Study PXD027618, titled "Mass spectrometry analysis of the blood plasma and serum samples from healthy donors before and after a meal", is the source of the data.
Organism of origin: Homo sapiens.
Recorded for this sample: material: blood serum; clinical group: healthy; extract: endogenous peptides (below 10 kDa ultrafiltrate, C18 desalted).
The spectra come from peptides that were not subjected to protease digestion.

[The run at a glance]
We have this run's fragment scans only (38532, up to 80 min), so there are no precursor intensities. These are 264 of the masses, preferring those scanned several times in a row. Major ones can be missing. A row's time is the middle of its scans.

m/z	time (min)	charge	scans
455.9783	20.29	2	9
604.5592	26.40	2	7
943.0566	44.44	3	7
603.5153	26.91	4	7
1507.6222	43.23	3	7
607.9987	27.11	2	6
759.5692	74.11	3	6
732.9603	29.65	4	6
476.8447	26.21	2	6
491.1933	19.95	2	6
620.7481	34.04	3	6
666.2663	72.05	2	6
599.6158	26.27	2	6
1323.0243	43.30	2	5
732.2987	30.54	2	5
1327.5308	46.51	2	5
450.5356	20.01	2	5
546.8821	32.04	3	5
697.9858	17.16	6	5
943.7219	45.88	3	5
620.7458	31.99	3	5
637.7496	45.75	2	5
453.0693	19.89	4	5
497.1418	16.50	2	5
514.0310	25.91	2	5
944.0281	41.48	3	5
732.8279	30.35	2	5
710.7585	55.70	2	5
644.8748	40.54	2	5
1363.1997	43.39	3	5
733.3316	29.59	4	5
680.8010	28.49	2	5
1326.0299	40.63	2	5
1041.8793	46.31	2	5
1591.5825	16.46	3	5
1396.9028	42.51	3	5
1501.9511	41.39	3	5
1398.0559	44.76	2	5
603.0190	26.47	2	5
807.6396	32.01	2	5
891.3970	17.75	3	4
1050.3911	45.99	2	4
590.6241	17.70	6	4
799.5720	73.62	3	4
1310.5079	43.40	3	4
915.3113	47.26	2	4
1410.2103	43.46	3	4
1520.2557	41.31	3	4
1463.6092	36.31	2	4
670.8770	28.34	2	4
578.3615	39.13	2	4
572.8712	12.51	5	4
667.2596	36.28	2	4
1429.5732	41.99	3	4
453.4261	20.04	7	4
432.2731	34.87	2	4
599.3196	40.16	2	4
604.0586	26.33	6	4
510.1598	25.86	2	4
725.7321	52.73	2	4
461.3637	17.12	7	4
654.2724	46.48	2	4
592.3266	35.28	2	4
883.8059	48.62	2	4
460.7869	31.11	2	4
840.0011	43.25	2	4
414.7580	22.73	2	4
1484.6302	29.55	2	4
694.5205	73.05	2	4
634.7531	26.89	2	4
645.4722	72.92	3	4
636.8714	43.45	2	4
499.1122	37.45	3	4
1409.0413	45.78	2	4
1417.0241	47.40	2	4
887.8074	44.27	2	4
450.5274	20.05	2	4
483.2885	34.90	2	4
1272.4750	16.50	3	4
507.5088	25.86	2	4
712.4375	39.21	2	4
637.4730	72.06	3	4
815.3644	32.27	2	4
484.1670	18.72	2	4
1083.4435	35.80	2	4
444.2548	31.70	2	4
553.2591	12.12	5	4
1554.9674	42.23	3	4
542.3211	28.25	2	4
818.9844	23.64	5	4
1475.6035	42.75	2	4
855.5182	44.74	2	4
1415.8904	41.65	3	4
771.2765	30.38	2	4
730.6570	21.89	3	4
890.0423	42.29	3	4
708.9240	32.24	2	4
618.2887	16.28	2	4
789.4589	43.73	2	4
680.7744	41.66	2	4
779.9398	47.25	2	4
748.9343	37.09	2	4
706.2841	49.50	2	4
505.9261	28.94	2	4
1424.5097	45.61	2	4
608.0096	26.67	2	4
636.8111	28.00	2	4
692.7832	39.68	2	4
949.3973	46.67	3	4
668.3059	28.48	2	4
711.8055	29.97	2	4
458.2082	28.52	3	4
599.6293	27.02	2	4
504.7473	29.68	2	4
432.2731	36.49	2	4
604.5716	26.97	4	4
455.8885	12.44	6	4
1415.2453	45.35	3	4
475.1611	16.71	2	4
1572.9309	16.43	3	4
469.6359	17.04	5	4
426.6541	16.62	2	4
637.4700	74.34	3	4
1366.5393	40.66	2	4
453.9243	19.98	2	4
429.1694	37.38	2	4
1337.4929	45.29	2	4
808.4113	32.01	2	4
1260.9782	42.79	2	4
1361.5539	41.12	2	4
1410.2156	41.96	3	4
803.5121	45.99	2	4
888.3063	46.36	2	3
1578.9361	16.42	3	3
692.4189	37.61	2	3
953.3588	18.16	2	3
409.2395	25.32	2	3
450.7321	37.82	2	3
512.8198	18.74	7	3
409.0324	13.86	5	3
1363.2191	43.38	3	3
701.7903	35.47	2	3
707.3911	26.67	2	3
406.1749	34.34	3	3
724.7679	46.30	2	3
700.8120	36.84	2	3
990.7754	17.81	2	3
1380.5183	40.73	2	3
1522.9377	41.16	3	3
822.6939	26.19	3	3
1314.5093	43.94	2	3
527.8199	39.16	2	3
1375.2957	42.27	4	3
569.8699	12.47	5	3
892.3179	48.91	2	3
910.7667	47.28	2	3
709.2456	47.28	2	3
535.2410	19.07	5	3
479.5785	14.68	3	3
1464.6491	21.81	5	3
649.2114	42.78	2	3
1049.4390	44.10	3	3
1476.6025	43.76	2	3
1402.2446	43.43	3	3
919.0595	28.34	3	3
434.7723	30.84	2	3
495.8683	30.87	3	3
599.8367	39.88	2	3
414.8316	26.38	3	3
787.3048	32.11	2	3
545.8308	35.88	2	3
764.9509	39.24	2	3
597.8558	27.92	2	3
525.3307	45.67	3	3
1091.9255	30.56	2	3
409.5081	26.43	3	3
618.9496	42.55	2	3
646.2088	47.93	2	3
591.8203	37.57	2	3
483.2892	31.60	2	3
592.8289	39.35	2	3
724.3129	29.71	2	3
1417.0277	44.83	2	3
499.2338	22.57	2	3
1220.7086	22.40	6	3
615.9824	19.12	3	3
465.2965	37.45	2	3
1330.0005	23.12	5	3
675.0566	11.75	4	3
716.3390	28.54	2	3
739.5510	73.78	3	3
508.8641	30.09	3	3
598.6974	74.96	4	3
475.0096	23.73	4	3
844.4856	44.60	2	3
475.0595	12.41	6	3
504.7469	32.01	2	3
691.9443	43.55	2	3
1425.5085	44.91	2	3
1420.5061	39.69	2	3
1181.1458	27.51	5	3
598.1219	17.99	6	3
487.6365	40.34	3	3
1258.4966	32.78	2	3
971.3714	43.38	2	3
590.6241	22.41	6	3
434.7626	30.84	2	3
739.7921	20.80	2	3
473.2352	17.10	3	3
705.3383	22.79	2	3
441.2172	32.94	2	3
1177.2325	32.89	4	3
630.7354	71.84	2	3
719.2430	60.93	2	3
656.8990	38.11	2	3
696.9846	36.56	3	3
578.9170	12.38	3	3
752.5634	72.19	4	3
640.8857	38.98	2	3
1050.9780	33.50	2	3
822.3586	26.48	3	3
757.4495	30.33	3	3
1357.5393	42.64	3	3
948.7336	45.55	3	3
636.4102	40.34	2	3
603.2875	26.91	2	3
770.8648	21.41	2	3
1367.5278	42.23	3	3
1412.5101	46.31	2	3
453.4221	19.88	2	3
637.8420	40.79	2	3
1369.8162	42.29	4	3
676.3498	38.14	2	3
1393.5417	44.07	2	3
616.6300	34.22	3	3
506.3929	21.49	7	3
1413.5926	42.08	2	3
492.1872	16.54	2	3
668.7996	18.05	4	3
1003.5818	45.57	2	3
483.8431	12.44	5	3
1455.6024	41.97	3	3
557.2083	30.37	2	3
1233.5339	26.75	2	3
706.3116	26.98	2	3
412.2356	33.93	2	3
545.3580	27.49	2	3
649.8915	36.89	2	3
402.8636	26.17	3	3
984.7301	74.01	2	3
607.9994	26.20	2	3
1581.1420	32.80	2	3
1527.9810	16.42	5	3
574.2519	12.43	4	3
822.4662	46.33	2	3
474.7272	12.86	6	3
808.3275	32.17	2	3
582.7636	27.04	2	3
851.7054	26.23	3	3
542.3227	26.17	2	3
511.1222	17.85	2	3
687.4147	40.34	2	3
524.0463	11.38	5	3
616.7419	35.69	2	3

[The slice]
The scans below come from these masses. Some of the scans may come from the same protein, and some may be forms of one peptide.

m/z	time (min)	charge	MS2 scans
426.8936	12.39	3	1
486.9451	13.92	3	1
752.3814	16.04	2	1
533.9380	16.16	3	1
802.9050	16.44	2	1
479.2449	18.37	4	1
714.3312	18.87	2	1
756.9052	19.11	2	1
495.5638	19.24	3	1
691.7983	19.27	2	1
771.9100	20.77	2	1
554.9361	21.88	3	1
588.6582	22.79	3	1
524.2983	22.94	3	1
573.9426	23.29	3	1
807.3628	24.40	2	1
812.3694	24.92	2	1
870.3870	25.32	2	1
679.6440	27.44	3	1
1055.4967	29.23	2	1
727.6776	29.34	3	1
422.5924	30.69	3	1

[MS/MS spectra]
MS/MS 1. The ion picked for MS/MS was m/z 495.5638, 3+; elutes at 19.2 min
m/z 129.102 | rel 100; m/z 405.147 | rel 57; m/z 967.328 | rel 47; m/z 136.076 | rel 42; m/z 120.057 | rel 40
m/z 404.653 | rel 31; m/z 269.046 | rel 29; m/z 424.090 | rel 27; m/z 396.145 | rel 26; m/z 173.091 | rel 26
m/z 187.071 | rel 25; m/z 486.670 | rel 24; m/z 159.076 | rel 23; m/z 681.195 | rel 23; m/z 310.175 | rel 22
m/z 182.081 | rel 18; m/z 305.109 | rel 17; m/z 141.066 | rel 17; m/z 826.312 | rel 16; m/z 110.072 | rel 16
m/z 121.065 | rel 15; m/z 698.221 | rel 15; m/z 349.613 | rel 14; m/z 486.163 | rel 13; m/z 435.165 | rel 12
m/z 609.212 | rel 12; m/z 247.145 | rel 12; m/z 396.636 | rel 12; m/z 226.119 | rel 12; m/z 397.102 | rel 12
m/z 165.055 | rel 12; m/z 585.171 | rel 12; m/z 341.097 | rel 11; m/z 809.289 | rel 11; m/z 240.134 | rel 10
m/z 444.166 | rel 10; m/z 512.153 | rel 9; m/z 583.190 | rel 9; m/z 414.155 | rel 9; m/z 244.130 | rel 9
Proposed sequence: GEDAAQAEKFQHPG
Estimated probability: 0.60
Protein: Caveolae-associated protein 2 (CAVIN2, O95810), if the peptide is right
Peak annotations: 173.091 = y2 | 187.071 = b2 | 159.076 = a2 | 110.072 = imm H | 444.166 = b5

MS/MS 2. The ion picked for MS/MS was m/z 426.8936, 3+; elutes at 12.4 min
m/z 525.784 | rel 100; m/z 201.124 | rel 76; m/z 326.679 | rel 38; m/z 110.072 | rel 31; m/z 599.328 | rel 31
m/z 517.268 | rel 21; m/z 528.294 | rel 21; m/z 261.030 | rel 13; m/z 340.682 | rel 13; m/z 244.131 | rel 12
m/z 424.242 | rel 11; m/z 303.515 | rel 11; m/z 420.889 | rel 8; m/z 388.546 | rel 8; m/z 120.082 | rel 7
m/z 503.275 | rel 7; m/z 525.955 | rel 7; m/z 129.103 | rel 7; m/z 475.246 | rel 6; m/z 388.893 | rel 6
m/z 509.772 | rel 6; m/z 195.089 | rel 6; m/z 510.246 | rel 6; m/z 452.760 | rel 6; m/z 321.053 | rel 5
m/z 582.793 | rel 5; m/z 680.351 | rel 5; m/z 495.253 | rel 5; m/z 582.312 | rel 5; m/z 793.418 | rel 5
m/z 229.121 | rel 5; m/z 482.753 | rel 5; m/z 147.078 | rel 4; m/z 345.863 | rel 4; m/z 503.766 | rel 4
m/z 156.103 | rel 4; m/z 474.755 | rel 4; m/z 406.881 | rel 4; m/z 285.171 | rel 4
Proposed sequence: DITRGHAGRAPQ
Estimated probability: 0.99
Protein: Protein PRRC1 (PRRC1, Q96M27)
Peak annotations: 525.784 = y10++ | 201.124 = a2 | 110.072 = imm H | 599.328 = y6 | 517.268 = y10-NH3++ | 528.294 = y5 | 340.682 = b6++ | 244.131 = y2 | 420.889 = p-H2O+++ | 509.772 = b10-NH3++ | 195.089 = int(GH) | 680.351 = b6 | 582.312 = y6-NH3 | 793.418 = y8 | 229.121 = b2 | 482.753 = b9++ | 147.078 = y1 | 285.171 = int(AGR)

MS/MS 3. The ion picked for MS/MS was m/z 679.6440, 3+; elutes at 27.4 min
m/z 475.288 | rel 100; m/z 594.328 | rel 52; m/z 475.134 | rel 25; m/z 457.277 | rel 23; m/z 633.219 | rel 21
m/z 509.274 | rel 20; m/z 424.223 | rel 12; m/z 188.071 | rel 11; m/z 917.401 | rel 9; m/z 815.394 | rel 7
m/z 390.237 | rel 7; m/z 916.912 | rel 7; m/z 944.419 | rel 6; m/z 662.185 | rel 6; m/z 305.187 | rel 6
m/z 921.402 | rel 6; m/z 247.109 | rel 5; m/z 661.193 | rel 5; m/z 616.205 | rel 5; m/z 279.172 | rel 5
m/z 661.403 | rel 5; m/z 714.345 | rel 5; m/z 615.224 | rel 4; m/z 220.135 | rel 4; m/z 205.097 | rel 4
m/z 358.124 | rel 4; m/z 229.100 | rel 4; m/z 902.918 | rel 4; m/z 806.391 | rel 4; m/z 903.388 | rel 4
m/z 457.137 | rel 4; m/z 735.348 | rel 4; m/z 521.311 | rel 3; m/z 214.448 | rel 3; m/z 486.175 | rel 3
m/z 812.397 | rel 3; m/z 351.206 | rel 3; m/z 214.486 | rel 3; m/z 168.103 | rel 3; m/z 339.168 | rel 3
Proposed sequence: RELEDATETADAMNREVS
Estimated probability: 0.90
Protein: Myosin-9 (MYH9, P35579)
Peak annotations: 815.394 = b7 | 916.912 = b16++ | 714.345 = b6 | 806.391 = y7 | 735.348 = y6

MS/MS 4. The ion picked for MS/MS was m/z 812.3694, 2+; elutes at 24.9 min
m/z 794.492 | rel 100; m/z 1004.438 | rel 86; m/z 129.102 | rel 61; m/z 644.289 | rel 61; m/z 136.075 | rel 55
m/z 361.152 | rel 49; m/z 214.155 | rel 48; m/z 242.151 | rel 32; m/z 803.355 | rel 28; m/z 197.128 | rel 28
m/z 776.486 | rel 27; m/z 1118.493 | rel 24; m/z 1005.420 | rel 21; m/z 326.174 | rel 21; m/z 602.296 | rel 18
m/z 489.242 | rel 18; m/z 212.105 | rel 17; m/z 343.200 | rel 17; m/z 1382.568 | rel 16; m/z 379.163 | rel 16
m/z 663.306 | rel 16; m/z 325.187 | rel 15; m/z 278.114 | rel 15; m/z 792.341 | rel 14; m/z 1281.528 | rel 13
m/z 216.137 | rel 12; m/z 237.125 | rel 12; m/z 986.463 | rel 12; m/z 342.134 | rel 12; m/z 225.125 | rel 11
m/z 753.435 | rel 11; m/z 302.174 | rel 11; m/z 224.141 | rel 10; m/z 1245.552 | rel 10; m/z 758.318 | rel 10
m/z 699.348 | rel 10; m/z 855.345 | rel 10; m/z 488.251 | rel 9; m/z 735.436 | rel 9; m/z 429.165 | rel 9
Proposed sequence: QLTYNPDESSKPNM
Estimated probability: 0.99
Protein: Fibrinogen gamma chain (FGG, P02679)
Peak annotations: 1004.438 = y9 | 136.075 = imm Y | 361.152 = y3 | 214.155 = a2 | 242.151 = b2 | 803.355 = p-H2O++ | 1118.493 = y10 | 326.174 = b3-NH3 | 602.296 = b5-H2O | 489.242 = y4 | 343.200 = b3 | 1382.568 = y12 | 663.306 = y6 | 325.187 = b3-H2O | 278.114 = int(YN) | 792.341 = y7 | 1281.528 = y11 | 225.125 = b2-NH3 | 224.141 = b2-H2O | 1245.552 = b11-H2O | 699.348 = b6-H2O | 488.251 = b4-H2O

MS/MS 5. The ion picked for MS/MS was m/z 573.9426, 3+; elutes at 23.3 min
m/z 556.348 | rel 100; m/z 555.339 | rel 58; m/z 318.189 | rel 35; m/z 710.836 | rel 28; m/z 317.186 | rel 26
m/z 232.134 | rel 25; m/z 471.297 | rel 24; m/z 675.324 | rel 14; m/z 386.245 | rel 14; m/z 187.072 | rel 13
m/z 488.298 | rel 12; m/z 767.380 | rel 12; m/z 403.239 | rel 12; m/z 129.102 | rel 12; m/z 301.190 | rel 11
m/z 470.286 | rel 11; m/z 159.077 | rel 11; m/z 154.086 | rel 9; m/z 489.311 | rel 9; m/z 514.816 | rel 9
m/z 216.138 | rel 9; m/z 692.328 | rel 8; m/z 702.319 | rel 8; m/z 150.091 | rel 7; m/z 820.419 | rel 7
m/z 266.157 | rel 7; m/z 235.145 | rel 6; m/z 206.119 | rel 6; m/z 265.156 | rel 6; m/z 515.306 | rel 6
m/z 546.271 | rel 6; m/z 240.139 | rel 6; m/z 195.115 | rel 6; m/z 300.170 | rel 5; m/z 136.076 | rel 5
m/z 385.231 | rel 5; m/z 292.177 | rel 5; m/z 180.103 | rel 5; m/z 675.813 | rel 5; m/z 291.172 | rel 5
Proposed sequence: GEIAEEAAEKATSRGSN
Estimated probability: 0.90
Protein: Caveolae-associated protein 2 (CAVIN2, O95810)
Peak annotations: 710.836 = y14++ | 675.324 = y13++ | 187.072 = b2 | 767.380 = y15++ | 159.077 = a2 | 692.328 = y7 | 702.319 = y14-NH3++ | 820.419 = y8 | 546.271 = y11++

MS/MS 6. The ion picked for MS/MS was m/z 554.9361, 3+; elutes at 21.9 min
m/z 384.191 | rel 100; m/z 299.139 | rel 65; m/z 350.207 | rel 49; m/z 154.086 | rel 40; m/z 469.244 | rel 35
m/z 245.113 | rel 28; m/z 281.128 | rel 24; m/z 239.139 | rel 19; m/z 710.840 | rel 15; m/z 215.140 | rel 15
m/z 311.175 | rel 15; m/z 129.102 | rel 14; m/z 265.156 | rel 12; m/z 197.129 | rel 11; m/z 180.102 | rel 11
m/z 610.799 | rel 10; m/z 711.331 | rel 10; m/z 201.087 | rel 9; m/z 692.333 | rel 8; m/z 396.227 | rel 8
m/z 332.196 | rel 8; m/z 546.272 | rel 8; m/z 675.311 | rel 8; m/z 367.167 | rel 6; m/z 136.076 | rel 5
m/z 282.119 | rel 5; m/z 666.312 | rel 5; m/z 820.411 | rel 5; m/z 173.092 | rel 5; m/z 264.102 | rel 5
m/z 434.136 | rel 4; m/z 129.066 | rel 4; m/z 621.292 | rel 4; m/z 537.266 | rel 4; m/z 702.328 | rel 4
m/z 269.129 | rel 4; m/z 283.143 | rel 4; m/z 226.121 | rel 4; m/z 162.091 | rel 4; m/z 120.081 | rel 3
Against scan 5, this peptide measures about 57.02 Da lighter. Recurring here: scan 5's y7, y8, y11++, y13++ and y14++.
Proposed sequence: EIAEEAAEKATSRGSN
Estimated probability: 0.90
Protein: Caveolae-associated protein 2 (CAVIN2, O95810)
Peak annotations: 710.840 = y14++ | 215.140 = a2 | 610.799 = y12++ | 692.333 = y7 | 546.272 = y11++ | 675.311 = y13++ | 666.312 = y13-H2O++ | 820.411 = y8 | 621.292 = y6 | 537.266 = y11-H2O++ | 702.328 = y14-NH3++

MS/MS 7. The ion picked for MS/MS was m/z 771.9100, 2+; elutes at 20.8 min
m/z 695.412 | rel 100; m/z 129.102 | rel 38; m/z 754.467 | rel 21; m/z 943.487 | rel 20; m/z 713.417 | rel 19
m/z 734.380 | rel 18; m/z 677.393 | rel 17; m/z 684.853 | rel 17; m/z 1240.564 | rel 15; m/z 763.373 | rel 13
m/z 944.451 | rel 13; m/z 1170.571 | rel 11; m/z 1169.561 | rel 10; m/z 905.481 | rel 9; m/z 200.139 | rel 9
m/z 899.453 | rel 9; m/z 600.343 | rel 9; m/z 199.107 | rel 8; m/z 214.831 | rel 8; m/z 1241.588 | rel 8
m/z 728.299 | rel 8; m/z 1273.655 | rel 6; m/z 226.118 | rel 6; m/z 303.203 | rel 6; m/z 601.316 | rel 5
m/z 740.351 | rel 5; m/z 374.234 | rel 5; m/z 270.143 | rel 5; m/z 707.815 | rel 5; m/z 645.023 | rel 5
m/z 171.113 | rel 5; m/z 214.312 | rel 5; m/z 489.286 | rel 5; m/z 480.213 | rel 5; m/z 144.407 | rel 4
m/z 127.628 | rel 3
Proposed sequence: TPASLTTRDPEAKVG
Estimated probability: 0.99
Protein: FYN-binding protein 1 (FYB1, O15117)
Peak annotations: 943.487 = b9 | 734.380 = b14++ | 684.853 = b13++ | 1170.571 = b11 M+1 | 1169.561 = b11 | 600.343 = y6 | 199.107 = b2 | 1273.655 = y12 | 303.203 = y3 | 374.234 = y4 | 270.143 = b3 | 171.113 = a2

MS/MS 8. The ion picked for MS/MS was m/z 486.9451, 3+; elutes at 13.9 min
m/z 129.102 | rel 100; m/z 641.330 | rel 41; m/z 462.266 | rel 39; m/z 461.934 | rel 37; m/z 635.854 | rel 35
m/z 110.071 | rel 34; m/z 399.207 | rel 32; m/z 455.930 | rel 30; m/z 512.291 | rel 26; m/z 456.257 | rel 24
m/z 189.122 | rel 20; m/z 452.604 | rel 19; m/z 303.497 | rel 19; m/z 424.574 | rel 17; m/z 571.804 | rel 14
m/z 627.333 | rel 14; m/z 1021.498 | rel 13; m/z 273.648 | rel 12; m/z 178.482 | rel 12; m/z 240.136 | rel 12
Proposed sequence: RQNIEKKMNKLG
Estimated probability: 0.90
Protein: Caveolae-associated protein 2 (CAVIN2, O95810)
Peak annotations: 641.330 = b5 | 635.854 = b10++ | 399.207 = b3 | 512.291 = b4 | 189.122 = y2 | 571.804 = b9++ | 627.333 = b10-NH3++

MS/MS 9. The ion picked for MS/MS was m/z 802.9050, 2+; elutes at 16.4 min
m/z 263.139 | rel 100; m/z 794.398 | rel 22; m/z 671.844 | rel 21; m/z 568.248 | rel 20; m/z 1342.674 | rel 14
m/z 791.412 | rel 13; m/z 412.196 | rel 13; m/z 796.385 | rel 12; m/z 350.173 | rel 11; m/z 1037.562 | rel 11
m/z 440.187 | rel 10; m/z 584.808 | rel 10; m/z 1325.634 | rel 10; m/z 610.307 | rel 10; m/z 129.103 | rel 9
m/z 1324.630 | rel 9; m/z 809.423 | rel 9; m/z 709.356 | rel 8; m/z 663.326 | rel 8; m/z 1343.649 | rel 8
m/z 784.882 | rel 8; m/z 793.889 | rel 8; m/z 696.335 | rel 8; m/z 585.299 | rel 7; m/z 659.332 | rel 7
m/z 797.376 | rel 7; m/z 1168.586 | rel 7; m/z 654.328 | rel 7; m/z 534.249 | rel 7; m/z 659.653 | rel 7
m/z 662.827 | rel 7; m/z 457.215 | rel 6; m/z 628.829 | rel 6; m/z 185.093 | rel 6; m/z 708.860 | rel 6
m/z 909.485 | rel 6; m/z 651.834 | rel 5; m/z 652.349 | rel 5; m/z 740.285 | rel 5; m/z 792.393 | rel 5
Proposed sequence: TSNHQKISSGKSSPF
Estimated probability: 0.99
Protein: Caveolae-associated protein 2 (CAVIN2, O95810)
Peak annotations: 263.139 = y2 | 794.398 = p-NH3++ | 671.844 = b13++ | 568.248 = b5 | 1342.674 = b13 | 791.412 = b7-H2O | 412.196 = a4 | 796.385 = y8 | 350.173 = y3 | 1037.562 = y10 | 440.187 = b4 | 584.808 = b11++ | 1325.634 = b13-NH3 | 809.423 = b7 | 709.356 = y7 | 663.326 = b13-NH3++ | 793.889 = p-H2O++ | 696.335 = b6 | 1168.586 = b11 | 662.827 = b13-H2O++ | 185.093 = int(SP) | 708.860 = y13++ | 909.485 = y9 | 651.834 = y12++ | 792.393 = b7-NH3

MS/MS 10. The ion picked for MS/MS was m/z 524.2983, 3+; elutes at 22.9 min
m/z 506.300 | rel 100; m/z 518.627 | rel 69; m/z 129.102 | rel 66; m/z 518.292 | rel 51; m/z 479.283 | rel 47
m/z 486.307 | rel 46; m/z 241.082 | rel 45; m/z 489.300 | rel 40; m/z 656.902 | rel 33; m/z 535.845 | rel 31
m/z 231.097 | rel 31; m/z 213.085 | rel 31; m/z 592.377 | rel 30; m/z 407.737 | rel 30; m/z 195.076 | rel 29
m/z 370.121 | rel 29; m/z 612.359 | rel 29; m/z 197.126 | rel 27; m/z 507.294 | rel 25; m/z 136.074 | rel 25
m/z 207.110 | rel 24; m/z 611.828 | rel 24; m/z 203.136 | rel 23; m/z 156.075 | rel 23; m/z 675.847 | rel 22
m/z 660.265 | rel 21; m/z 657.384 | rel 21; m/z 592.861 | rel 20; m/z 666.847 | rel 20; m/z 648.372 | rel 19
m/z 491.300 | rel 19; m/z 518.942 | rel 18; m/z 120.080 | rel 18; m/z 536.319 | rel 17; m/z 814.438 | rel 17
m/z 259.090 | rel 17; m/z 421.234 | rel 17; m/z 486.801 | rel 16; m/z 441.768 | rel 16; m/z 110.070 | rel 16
Proposed sequence: EEELVKVREKQLA
Estimated probability: 0.90
Protein: Myosin-9 (MYH9, P35579)
Peak annotations: 518.627 = p-NH3+++ | 518.292 = p-H2O+++ | 486.307 = y8++ | 241.082 = b2-H2O | 656.902 = y11++ | 535.845 = y9++ | 231.097 = a2 | 592.377 = y10++ | 370.121 = b3-H2O | 203.136 = y2 | 259.090 = b2

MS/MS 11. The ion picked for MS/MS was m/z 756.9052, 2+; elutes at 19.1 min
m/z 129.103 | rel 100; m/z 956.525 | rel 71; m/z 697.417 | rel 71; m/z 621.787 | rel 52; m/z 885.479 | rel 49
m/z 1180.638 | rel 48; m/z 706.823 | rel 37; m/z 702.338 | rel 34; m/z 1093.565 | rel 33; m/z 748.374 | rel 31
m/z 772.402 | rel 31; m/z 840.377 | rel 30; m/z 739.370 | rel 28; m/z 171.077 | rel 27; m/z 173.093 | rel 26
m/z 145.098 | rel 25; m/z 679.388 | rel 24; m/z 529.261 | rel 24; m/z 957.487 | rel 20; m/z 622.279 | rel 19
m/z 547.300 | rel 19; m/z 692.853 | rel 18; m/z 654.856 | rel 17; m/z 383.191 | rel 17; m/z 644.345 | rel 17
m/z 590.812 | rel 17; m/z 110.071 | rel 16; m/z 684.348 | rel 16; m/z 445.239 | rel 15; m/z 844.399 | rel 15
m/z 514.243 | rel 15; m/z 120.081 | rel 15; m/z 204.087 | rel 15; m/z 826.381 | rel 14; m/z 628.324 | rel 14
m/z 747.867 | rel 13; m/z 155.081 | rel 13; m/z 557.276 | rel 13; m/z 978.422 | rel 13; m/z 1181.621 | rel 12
Proposed sequence: GFKSHALQLNNRQ
Estimated probability: 0.99
Protein: Complement C4-A (C4A, P0C0L4) (or a close relative)
Peak annotations: 956.525 = y8 | 885.479 = y7 | 1180.638 = y10 | 1093.565 = y9 | 772.402 = y6 | 547.300 = y9++ | 654.856 = y11++ | 644.345 = y5 | 590.812 = y10++ | 110.071 = imm H | 514.243 = y4-NH3 | 120.081 = imm F | 628.324 = b6 | 557.276 = b5

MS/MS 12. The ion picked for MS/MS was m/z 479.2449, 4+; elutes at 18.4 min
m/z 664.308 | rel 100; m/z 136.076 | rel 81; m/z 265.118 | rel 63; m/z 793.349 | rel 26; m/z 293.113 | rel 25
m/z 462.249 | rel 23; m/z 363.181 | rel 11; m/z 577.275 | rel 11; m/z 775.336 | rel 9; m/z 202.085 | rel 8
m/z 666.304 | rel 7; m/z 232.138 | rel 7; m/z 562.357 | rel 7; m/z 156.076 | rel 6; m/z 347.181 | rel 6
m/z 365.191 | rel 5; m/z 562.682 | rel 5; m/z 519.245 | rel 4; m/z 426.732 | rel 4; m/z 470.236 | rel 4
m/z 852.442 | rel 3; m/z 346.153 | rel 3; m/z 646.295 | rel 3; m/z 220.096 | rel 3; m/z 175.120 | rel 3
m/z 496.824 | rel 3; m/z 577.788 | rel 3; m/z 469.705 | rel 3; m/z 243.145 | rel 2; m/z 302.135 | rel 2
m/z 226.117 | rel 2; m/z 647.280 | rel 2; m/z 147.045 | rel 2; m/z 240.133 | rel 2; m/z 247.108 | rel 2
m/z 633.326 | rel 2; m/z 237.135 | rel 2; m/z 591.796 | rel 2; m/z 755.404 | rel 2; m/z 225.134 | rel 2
Proposed sequence: SSKTDLQGSASPSKVEGVH
Estimated probability: 0.90
Protein: Phosphofurin acidic cluster sorting protein 1 (PACS1, Q6VY07)
Peak annotations: 156.076 = y1 | 519.245 = b5 | 426.732 = y8++ | 852.442 = y8 | 577.788 = y12++ | 237.135 = y2-H2O | 755.404 = y7

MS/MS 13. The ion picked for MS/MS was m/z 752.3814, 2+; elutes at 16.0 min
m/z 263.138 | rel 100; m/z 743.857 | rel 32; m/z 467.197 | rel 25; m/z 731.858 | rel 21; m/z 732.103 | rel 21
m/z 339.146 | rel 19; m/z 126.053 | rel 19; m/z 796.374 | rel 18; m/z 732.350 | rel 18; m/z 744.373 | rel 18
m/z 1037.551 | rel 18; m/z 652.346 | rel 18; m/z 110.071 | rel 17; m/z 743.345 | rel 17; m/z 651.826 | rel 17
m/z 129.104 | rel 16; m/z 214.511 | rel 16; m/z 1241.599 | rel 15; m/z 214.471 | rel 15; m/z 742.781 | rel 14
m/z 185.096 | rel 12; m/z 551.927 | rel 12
Relative to scan 9, this peptide measures about 101.05 Da lighter. The peaks in common include that scan's y2, y8, y10 and y12++. Moved by the same mass: that scan's b4 to 339.146 (b3 here), b5 to 467.197 (b4 here), b13 to 1241.599 (b12 here).
Proposed sequence: SNHQKISSGKSSPF
Estimated probability: 0.90
Protein: Caveolae-associated protein 2 (CAVIN2, O95810)
Peak annotations: 263.138 = y2 | 743.857 = p-NH3++ | 467.197 = b4 | 339.146 = b3 | 796.374 = y8 | 1037.551 = y10 | 110.071 = imm H | 651.826 = y12++ | 1241.599 = b12

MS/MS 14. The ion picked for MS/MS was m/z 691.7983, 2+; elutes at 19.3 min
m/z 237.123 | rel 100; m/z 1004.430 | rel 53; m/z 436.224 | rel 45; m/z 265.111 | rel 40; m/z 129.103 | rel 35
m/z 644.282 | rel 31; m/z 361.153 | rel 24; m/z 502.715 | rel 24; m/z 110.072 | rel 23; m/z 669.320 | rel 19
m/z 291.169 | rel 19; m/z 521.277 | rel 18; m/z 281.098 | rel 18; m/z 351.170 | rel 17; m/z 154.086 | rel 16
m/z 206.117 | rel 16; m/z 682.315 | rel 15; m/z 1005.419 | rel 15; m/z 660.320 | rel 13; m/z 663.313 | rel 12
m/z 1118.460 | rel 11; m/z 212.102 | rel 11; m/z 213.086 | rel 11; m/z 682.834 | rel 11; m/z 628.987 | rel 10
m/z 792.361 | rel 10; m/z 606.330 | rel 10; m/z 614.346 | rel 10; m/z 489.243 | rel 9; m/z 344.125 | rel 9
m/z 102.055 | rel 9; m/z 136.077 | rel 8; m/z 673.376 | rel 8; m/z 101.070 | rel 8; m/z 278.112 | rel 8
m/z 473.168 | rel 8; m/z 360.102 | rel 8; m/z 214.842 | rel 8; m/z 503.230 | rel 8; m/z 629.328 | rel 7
Compared with scan 4, this peptide measures about 241.14 Da lighter. Recurring here: scan 4's y3, y4, y6 and y9.
Proposed sequence: TYNPDESSKPNM
Estimated probability: 0.99
Protein: Fibrinogen gamma chain (FGG, P02679)
Peak annotations: 237.123 = a2 | 1004.430 = y9 | 644.282 = int(PDESSK) | 361.153 = y3 | 502.715 = y9++ | 351.170 = a3 | 1005.419 = b9-NH3 | 663.313 = y6 | 1118.460 = y10 | 792.361 = y7 | 489.243 = y4 | 344.125 = y3-NH3 | 102.055 = imm E | 136.077 = imm Y

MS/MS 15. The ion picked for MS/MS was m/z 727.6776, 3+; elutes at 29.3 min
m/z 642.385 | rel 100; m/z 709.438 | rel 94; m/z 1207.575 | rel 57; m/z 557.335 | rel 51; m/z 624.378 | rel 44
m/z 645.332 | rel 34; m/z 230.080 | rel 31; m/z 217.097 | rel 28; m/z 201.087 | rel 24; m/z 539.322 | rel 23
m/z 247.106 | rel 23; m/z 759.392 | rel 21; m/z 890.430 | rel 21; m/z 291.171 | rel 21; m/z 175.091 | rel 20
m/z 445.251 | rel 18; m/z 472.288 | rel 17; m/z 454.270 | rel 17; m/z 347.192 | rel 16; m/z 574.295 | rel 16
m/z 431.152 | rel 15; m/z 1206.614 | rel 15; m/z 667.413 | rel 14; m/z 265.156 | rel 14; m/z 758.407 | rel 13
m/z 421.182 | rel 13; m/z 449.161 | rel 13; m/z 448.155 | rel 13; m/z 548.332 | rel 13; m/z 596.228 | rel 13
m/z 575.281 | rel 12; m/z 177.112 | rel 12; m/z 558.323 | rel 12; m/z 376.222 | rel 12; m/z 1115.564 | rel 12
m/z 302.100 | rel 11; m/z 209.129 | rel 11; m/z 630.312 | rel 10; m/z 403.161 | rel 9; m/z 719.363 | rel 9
Proposed sequence: AMKDEEKMEIQEMQLKEA
Estimated probability: 0.55
Other possibilities: AMKDEEKMELQEMQLKEA, 0.05
Protein: Tropomyosin alpha-4 chain (TPM4, P67936) (or a close relative), if the peptide is right
Peak annotations under the best match: 201.087 = y2-H2O | 175.091 = a2 | 347.192 = y3 | 719.363 = y6

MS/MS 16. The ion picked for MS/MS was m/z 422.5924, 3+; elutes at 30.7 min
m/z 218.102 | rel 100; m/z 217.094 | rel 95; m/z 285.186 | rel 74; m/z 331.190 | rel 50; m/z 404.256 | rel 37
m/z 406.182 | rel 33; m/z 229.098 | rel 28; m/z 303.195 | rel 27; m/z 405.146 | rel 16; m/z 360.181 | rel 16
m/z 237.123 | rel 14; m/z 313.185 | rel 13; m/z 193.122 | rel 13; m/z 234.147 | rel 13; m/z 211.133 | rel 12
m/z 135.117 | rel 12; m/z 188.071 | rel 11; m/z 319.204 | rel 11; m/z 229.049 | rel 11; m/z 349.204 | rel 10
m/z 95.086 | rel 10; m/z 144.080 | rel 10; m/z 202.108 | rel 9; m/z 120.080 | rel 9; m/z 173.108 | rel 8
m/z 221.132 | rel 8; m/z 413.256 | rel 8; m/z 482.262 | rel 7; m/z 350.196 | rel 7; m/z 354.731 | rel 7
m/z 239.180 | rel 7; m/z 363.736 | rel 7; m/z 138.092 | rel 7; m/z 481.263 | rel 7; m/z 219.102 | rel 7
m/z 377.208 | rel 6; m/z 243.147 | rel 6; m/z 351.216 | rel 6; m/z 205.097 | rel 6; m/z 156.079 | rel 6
Proposed sequence: no peptide assigned

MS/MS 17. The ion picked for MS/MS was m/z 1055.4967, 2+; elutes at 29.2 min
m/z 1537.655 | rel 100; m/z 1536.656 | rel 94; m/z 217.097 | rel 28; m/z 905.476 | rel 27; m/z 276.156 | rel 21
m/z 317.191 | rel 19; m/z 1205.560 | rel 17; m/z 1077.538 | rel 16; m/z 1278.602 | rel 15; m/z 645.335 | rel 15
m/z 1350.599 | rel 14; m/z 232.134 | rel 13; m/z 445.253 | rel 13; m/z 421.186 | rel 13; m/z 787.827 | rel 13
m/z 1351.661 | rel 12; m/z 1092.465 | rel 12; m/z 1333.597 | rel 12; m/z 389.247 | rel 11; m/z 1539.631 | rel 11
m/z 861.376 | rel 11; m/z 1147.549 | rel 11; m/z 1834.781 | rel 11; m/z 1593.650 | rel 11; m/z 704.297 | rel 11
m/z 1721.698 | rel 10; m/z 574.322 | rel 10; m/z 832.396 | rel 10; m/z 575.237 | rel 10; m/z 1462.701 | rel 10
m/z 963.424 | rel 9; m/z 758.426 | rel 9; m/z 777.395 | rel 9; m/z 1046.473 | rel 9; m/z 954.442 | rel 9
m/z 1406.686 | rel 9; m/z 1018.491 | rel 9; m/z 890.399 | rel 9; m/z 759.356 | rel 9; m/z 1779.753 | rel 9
Proposed sequence: AMKDEEKMEIQEMQLKE
Estimated probability: 0.90
Other possibilities: AMKDEEKMELQEMQLKE, 0.10
Protein: Tropomyosin alpha-4 chain (TPM4, P67936) (or a close relative)
Peak annotations under the best match: 276.156 = y2 | 1205.560 = b10 | 1278.602 = y10 | 1092.465 = b9 | 1333.597 = b11 | 389.247 = y3 | 861.376 = b14++ | 1147.549 = y9 | 704.297 = b6 | 832.396 = b7 | 963.424 = b8 | 777.395 = y6 | 1046.473 = p-H2O++ | 954.442 = y15++ | 1406.686 = y11 | 890.399 = y14++ | 759.356 = y6-H2O

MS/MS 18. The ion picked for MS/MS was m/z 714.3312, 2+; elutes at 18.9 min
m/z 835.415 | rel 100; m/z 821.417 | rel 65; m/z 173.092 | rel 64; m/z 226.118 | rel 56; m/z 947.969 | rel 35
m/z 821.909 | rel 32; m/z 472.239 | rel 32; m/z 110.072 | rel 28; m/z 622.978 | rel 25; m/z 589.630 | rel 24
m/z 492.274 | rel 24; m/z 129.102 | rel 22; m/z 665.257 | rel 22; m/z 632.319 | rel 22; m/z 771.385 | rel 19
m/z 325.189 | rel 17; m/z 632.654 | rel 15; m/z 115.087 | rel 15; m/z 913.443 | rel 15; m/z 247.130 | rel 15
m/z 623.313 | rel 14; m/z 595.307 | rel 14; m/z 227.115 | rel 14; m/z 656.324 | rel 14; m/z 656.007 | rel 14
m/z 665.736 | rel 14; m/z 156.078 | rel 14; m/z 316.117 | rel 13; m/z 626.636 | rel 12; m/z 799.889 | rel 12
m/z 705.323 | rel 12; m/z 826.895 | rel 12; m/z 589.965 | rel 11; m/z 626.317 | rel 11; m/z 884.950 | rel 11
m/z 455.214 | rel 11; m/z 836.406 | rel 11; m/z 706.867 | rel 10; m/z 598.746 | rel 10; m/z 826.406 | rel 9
Proposed sequence: EDAAQAEKFQHPG
Estimated probability: 0.85
Protein: Caveolae-associated protein 2 (CAVIN2, O95810)
Peak annotations: 173.092 = y2 | 110.072 = imm H | 913.443 = y8 | 316.117 = b3 | 705.323 = p-H2O++

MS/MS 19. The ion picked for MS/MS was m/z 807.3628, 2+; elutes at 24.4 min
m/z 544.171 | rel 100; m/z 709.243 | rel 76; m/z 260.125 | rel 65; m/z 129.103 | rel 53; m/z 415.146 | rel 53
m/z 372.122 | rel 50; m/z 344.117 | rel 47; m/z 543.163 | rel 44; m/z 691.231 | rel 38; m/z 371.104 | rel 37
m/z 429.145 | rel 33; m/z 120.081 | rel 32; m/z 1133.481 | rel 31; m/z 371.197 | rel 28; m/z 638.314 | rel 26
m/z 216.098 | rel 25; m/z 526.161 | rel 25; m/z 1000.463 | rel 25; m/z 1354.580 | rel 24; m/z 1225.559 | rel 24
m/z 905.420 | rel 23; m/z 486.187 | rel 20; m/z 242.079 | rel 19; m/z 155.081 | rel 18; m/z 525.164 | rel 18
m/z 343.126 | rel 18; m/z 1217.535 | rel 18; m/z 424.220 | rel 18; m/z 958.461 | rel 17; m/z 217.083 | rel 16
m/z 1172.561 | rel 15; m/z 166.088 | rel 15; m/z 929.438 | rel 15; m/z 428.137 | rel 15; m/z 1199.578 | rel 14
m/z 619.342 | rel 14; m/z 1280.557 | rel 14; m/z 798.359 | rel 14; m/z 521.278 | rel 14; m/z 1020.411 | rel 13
Proposed sequence: [Acetyl]-GEDAAQAEKFQHPGS
Estimated probability: 0.90
Protein: Caveolae-associated protein 2 (CAVIN2, O95810)
Peak annotations: 260.125 = y3 | 415.146 = b4 | 120.081 = imm F | 1354.580 = b12 | 486.187 = b5 | 1217.535 = b11 | 929.438 = y8 | 1199.578 = y11 | 798.359 = p-H2O++

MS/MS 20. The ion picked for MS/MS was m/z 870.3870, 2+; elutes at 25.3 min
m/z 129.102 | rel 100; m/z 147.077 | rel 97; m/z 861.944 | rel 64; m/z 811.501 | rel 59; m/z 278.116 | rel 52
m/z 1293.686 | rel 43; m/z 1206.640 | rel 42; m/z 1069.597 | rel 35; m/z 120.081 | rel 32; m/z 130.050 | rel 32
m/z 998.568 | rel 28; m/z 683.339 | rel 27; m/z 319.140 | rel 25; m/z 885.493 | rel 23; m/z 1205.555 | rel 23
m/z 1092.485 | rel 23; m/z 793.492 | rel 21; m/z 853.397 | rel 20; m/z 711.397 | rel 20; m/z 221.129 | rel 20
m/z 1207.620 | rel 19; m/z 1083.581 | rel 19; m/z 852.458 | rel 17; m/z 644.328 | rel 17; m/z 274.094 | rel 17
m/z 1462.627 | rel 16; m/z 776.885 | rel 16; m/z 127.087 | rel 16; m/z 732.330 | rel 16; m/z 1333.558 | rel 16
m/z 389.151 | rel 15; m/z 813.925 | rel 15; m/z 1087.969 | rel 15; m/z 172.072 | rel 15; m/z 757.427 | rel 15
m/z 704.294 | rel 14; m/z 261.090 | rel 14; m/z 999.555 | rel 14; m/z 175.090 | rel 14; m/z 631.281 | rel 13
Relative to scan 17, this peptide measures about 370.22 Da lighter. Shared peaks include scan 17's b6, b9 and b10.
Proposed sequence: AMKDEEKMEIQEMQ
Estimated probability: 0.80
Other possibilities: AMKDEEKMELQEMQ, 0.10
Protein: Tropomyosin alpha-4 chain (TPM4, P67936) (or a close relative)
Peak annotations under the best match: 147.077 = y1 | 278.116 = y2 | 130.050 = y1-NH3 | 1205.555 = b10 | 1092.485 = b9 | 1462.627 = b12 | 389.151 = y3-H2O | 704.294 = b6 | 261.090 = y2-NH3 | 175.090 = a2 | 631.281 = y5-NH3

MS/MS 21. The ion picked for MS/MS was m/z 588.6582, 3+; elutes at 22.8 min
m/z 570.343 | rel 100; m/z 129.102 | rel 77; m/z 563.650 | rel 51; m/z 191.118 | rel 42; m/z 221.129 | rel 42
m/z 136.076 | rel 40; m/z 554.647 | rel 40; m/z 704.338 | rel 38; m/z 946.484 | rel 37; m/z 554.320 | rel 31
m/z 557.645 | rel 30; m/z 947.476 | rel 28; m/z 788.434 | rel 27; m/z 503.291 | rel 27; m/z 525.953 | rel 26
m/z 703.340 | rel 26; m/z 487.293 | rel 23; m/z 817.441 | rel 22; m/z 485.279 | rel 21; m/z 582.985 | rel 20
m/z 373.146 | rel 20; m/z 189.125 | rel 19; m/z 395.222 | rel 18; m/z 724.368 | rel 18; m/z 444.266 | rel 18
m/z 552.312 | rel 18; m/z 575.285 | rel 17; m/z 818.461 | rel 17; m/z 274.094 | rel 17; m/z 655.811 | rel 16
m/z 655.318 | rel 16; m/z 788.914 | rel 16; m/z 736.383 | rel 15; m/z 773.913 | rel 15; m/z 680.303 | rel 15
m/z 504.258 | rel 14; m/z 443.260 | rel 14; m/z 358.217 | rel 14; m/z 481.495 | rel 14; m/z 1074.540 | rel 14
Compared with scan 8, this peptide measures about 305.14 Da heavier. Recurring here: that scan's y2. Shifted by that mass, divided by the ion's charge: scan 8's b4 to 817.441 (b7 here), b5 to 946.484 (b8 here), b10++ to 788.434 (b13++ here).
Proposed sequence: AFSRQNIEKKMNKLG
Estimated probability: 0.90
Protein: Caveolae-associated protein 2 (CAVIN2, O95810)
Peak annotations: 191.118 = a2 | 946.484 = b8 | 788.434 = b13++ | 817.441 = b7 | 485.279 = int(NIEK) | 582.985 = p-NH3+++ | 189.125 = y2

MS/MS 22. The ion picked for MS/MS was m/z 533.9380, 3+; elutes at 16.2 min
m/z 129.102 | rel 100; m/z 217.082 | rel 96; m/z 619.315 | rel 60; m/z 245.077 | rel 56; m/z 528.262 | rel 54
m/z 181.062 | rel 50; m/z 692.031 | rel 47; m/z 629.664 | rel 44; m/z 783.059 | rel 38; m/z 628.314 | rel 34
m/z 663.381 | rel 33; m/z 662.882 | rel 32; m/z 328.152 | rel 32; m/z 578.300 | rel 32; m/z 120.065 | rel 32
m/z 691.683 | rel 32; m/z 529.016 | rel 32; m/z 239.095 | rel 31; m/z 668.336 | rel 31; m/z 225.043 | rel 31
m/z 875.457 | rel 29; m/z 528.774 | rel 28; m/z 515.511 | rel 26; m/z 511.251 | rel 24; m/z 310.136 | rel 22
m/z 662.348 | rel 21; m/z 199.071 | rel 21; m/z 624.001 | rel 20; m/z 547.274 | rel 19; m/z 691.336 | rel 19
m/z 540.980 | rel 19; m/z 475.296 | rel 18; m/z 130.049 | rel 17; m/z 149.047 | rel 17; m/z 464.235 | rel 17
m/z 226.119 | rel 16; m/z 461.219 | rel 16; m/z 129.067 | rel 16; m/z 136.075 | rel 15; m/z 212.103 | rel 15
Proposed sequence: NPADHRVHQVTPQT
Estimated probability: 0.85
Protein: PITH domain-containing protein 1 (PITHD1, Q9GZP4)
Peak annotations: 619.315 = b11-H2O++ | 528.262 = b9++ | 628.314 = b11++ | 328.152 = y3-NH3 | 120.065 = y1 | 668.336 = b12-NH3++ | 691.336 = b6 | 464.235 = b8++ | 212.103 = b2

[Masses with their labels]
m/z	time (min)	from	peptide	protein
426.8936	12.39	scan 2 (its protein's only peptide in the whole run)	DITRGHAGRAPQ	PRRC1 (rests on one peptide)
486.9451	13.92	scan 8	RQNIEKKMNKLG	CAVIN2
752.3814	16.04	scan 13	SNHQKISSGKSSPF	CAVIN2
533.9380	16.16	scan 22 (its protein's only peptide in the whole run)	NPADHRVHQVTPQT	PITHD1 (rests on one peptide)
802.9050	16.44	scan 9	TSNHQKISSGKSSPF	CAVIN2
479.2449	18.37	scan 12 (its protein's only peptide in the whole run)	SSKTDLQGSASPSKVEGVH	PACS1 (rests on one peptide)
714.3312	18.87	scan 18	EDAAQAEKFQHPG	CAVIN2
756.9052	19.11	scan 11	GFKSHALQLNNRQ	C4A (or a close relative)
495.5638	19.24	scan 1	GEDAAQAEKFQHPG (uncertain)	CAVIN2, if the peptide is right
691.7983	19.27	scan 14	TYNPDESSKPNM	FGG
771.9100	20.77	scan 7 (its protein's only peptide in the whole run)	TPASLTTRDPEAKVG	FYB1 (rests on one peptide)
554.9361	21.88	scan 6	EIAEEAAEKATSRGSN	CAVIN2
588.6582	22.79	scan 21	AFSRQNIEKKMNKLG	CAVIN2
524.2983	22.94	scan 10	EEELVKVREKQLA	MYH9
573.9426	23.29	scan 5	GEIAEEAAEKATSRGSN	CAVIN2
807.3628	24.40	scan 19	[Acetyl]-GEDAAQAEKFQHPGS	CAVIN2
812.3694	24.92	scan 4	QLTYNPDESSKPNM	FGG
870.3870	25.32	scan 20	AMKDEEKMEIQEMQ (I or L uncertain)	TPM4 (or a close relative)
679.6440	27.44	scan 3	RELEDATETADAMNREVS	MYH9
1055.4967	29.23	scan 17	AMKDEEKMEIQEMQLKE	TPM4 (or a close relative)
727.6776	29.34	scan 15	AMKDEEKMEIQEMQLKEA (uncertain)	TPM4 (or a close relative), if the peptide is right
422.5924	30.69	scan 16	unknown	-

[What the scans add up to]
- Scans 3 and 10: 2 peptides of Myosin-9 (MYH9, P35579). These scans cover residues 851-863 and 1898-1915 of its 1960 residues.
- Scans 4 and 14: 2 peptides of Fibrinogen gamma chain (FGG, P02679). These scans cover residues 91-104 of its 453 residues.
- Scans 5, 6, 8, 9, 13, 18, 19 and 21: 8 peptides of Caveolae-associated protein 2 (CAVIN2, O95810). These scans cover residues 2-16, 245-259, 276-290 and 349-365 of its 425 residues. Scan 1 may belong here too.
- Scans 17 and 20: 2 peptides of Tropomyosin alpha-4 chain (TPM4, P67936). These scans cover residues 98-114 of its 248 residues. Each could also come from a close relative. Scan 15 may belong here too.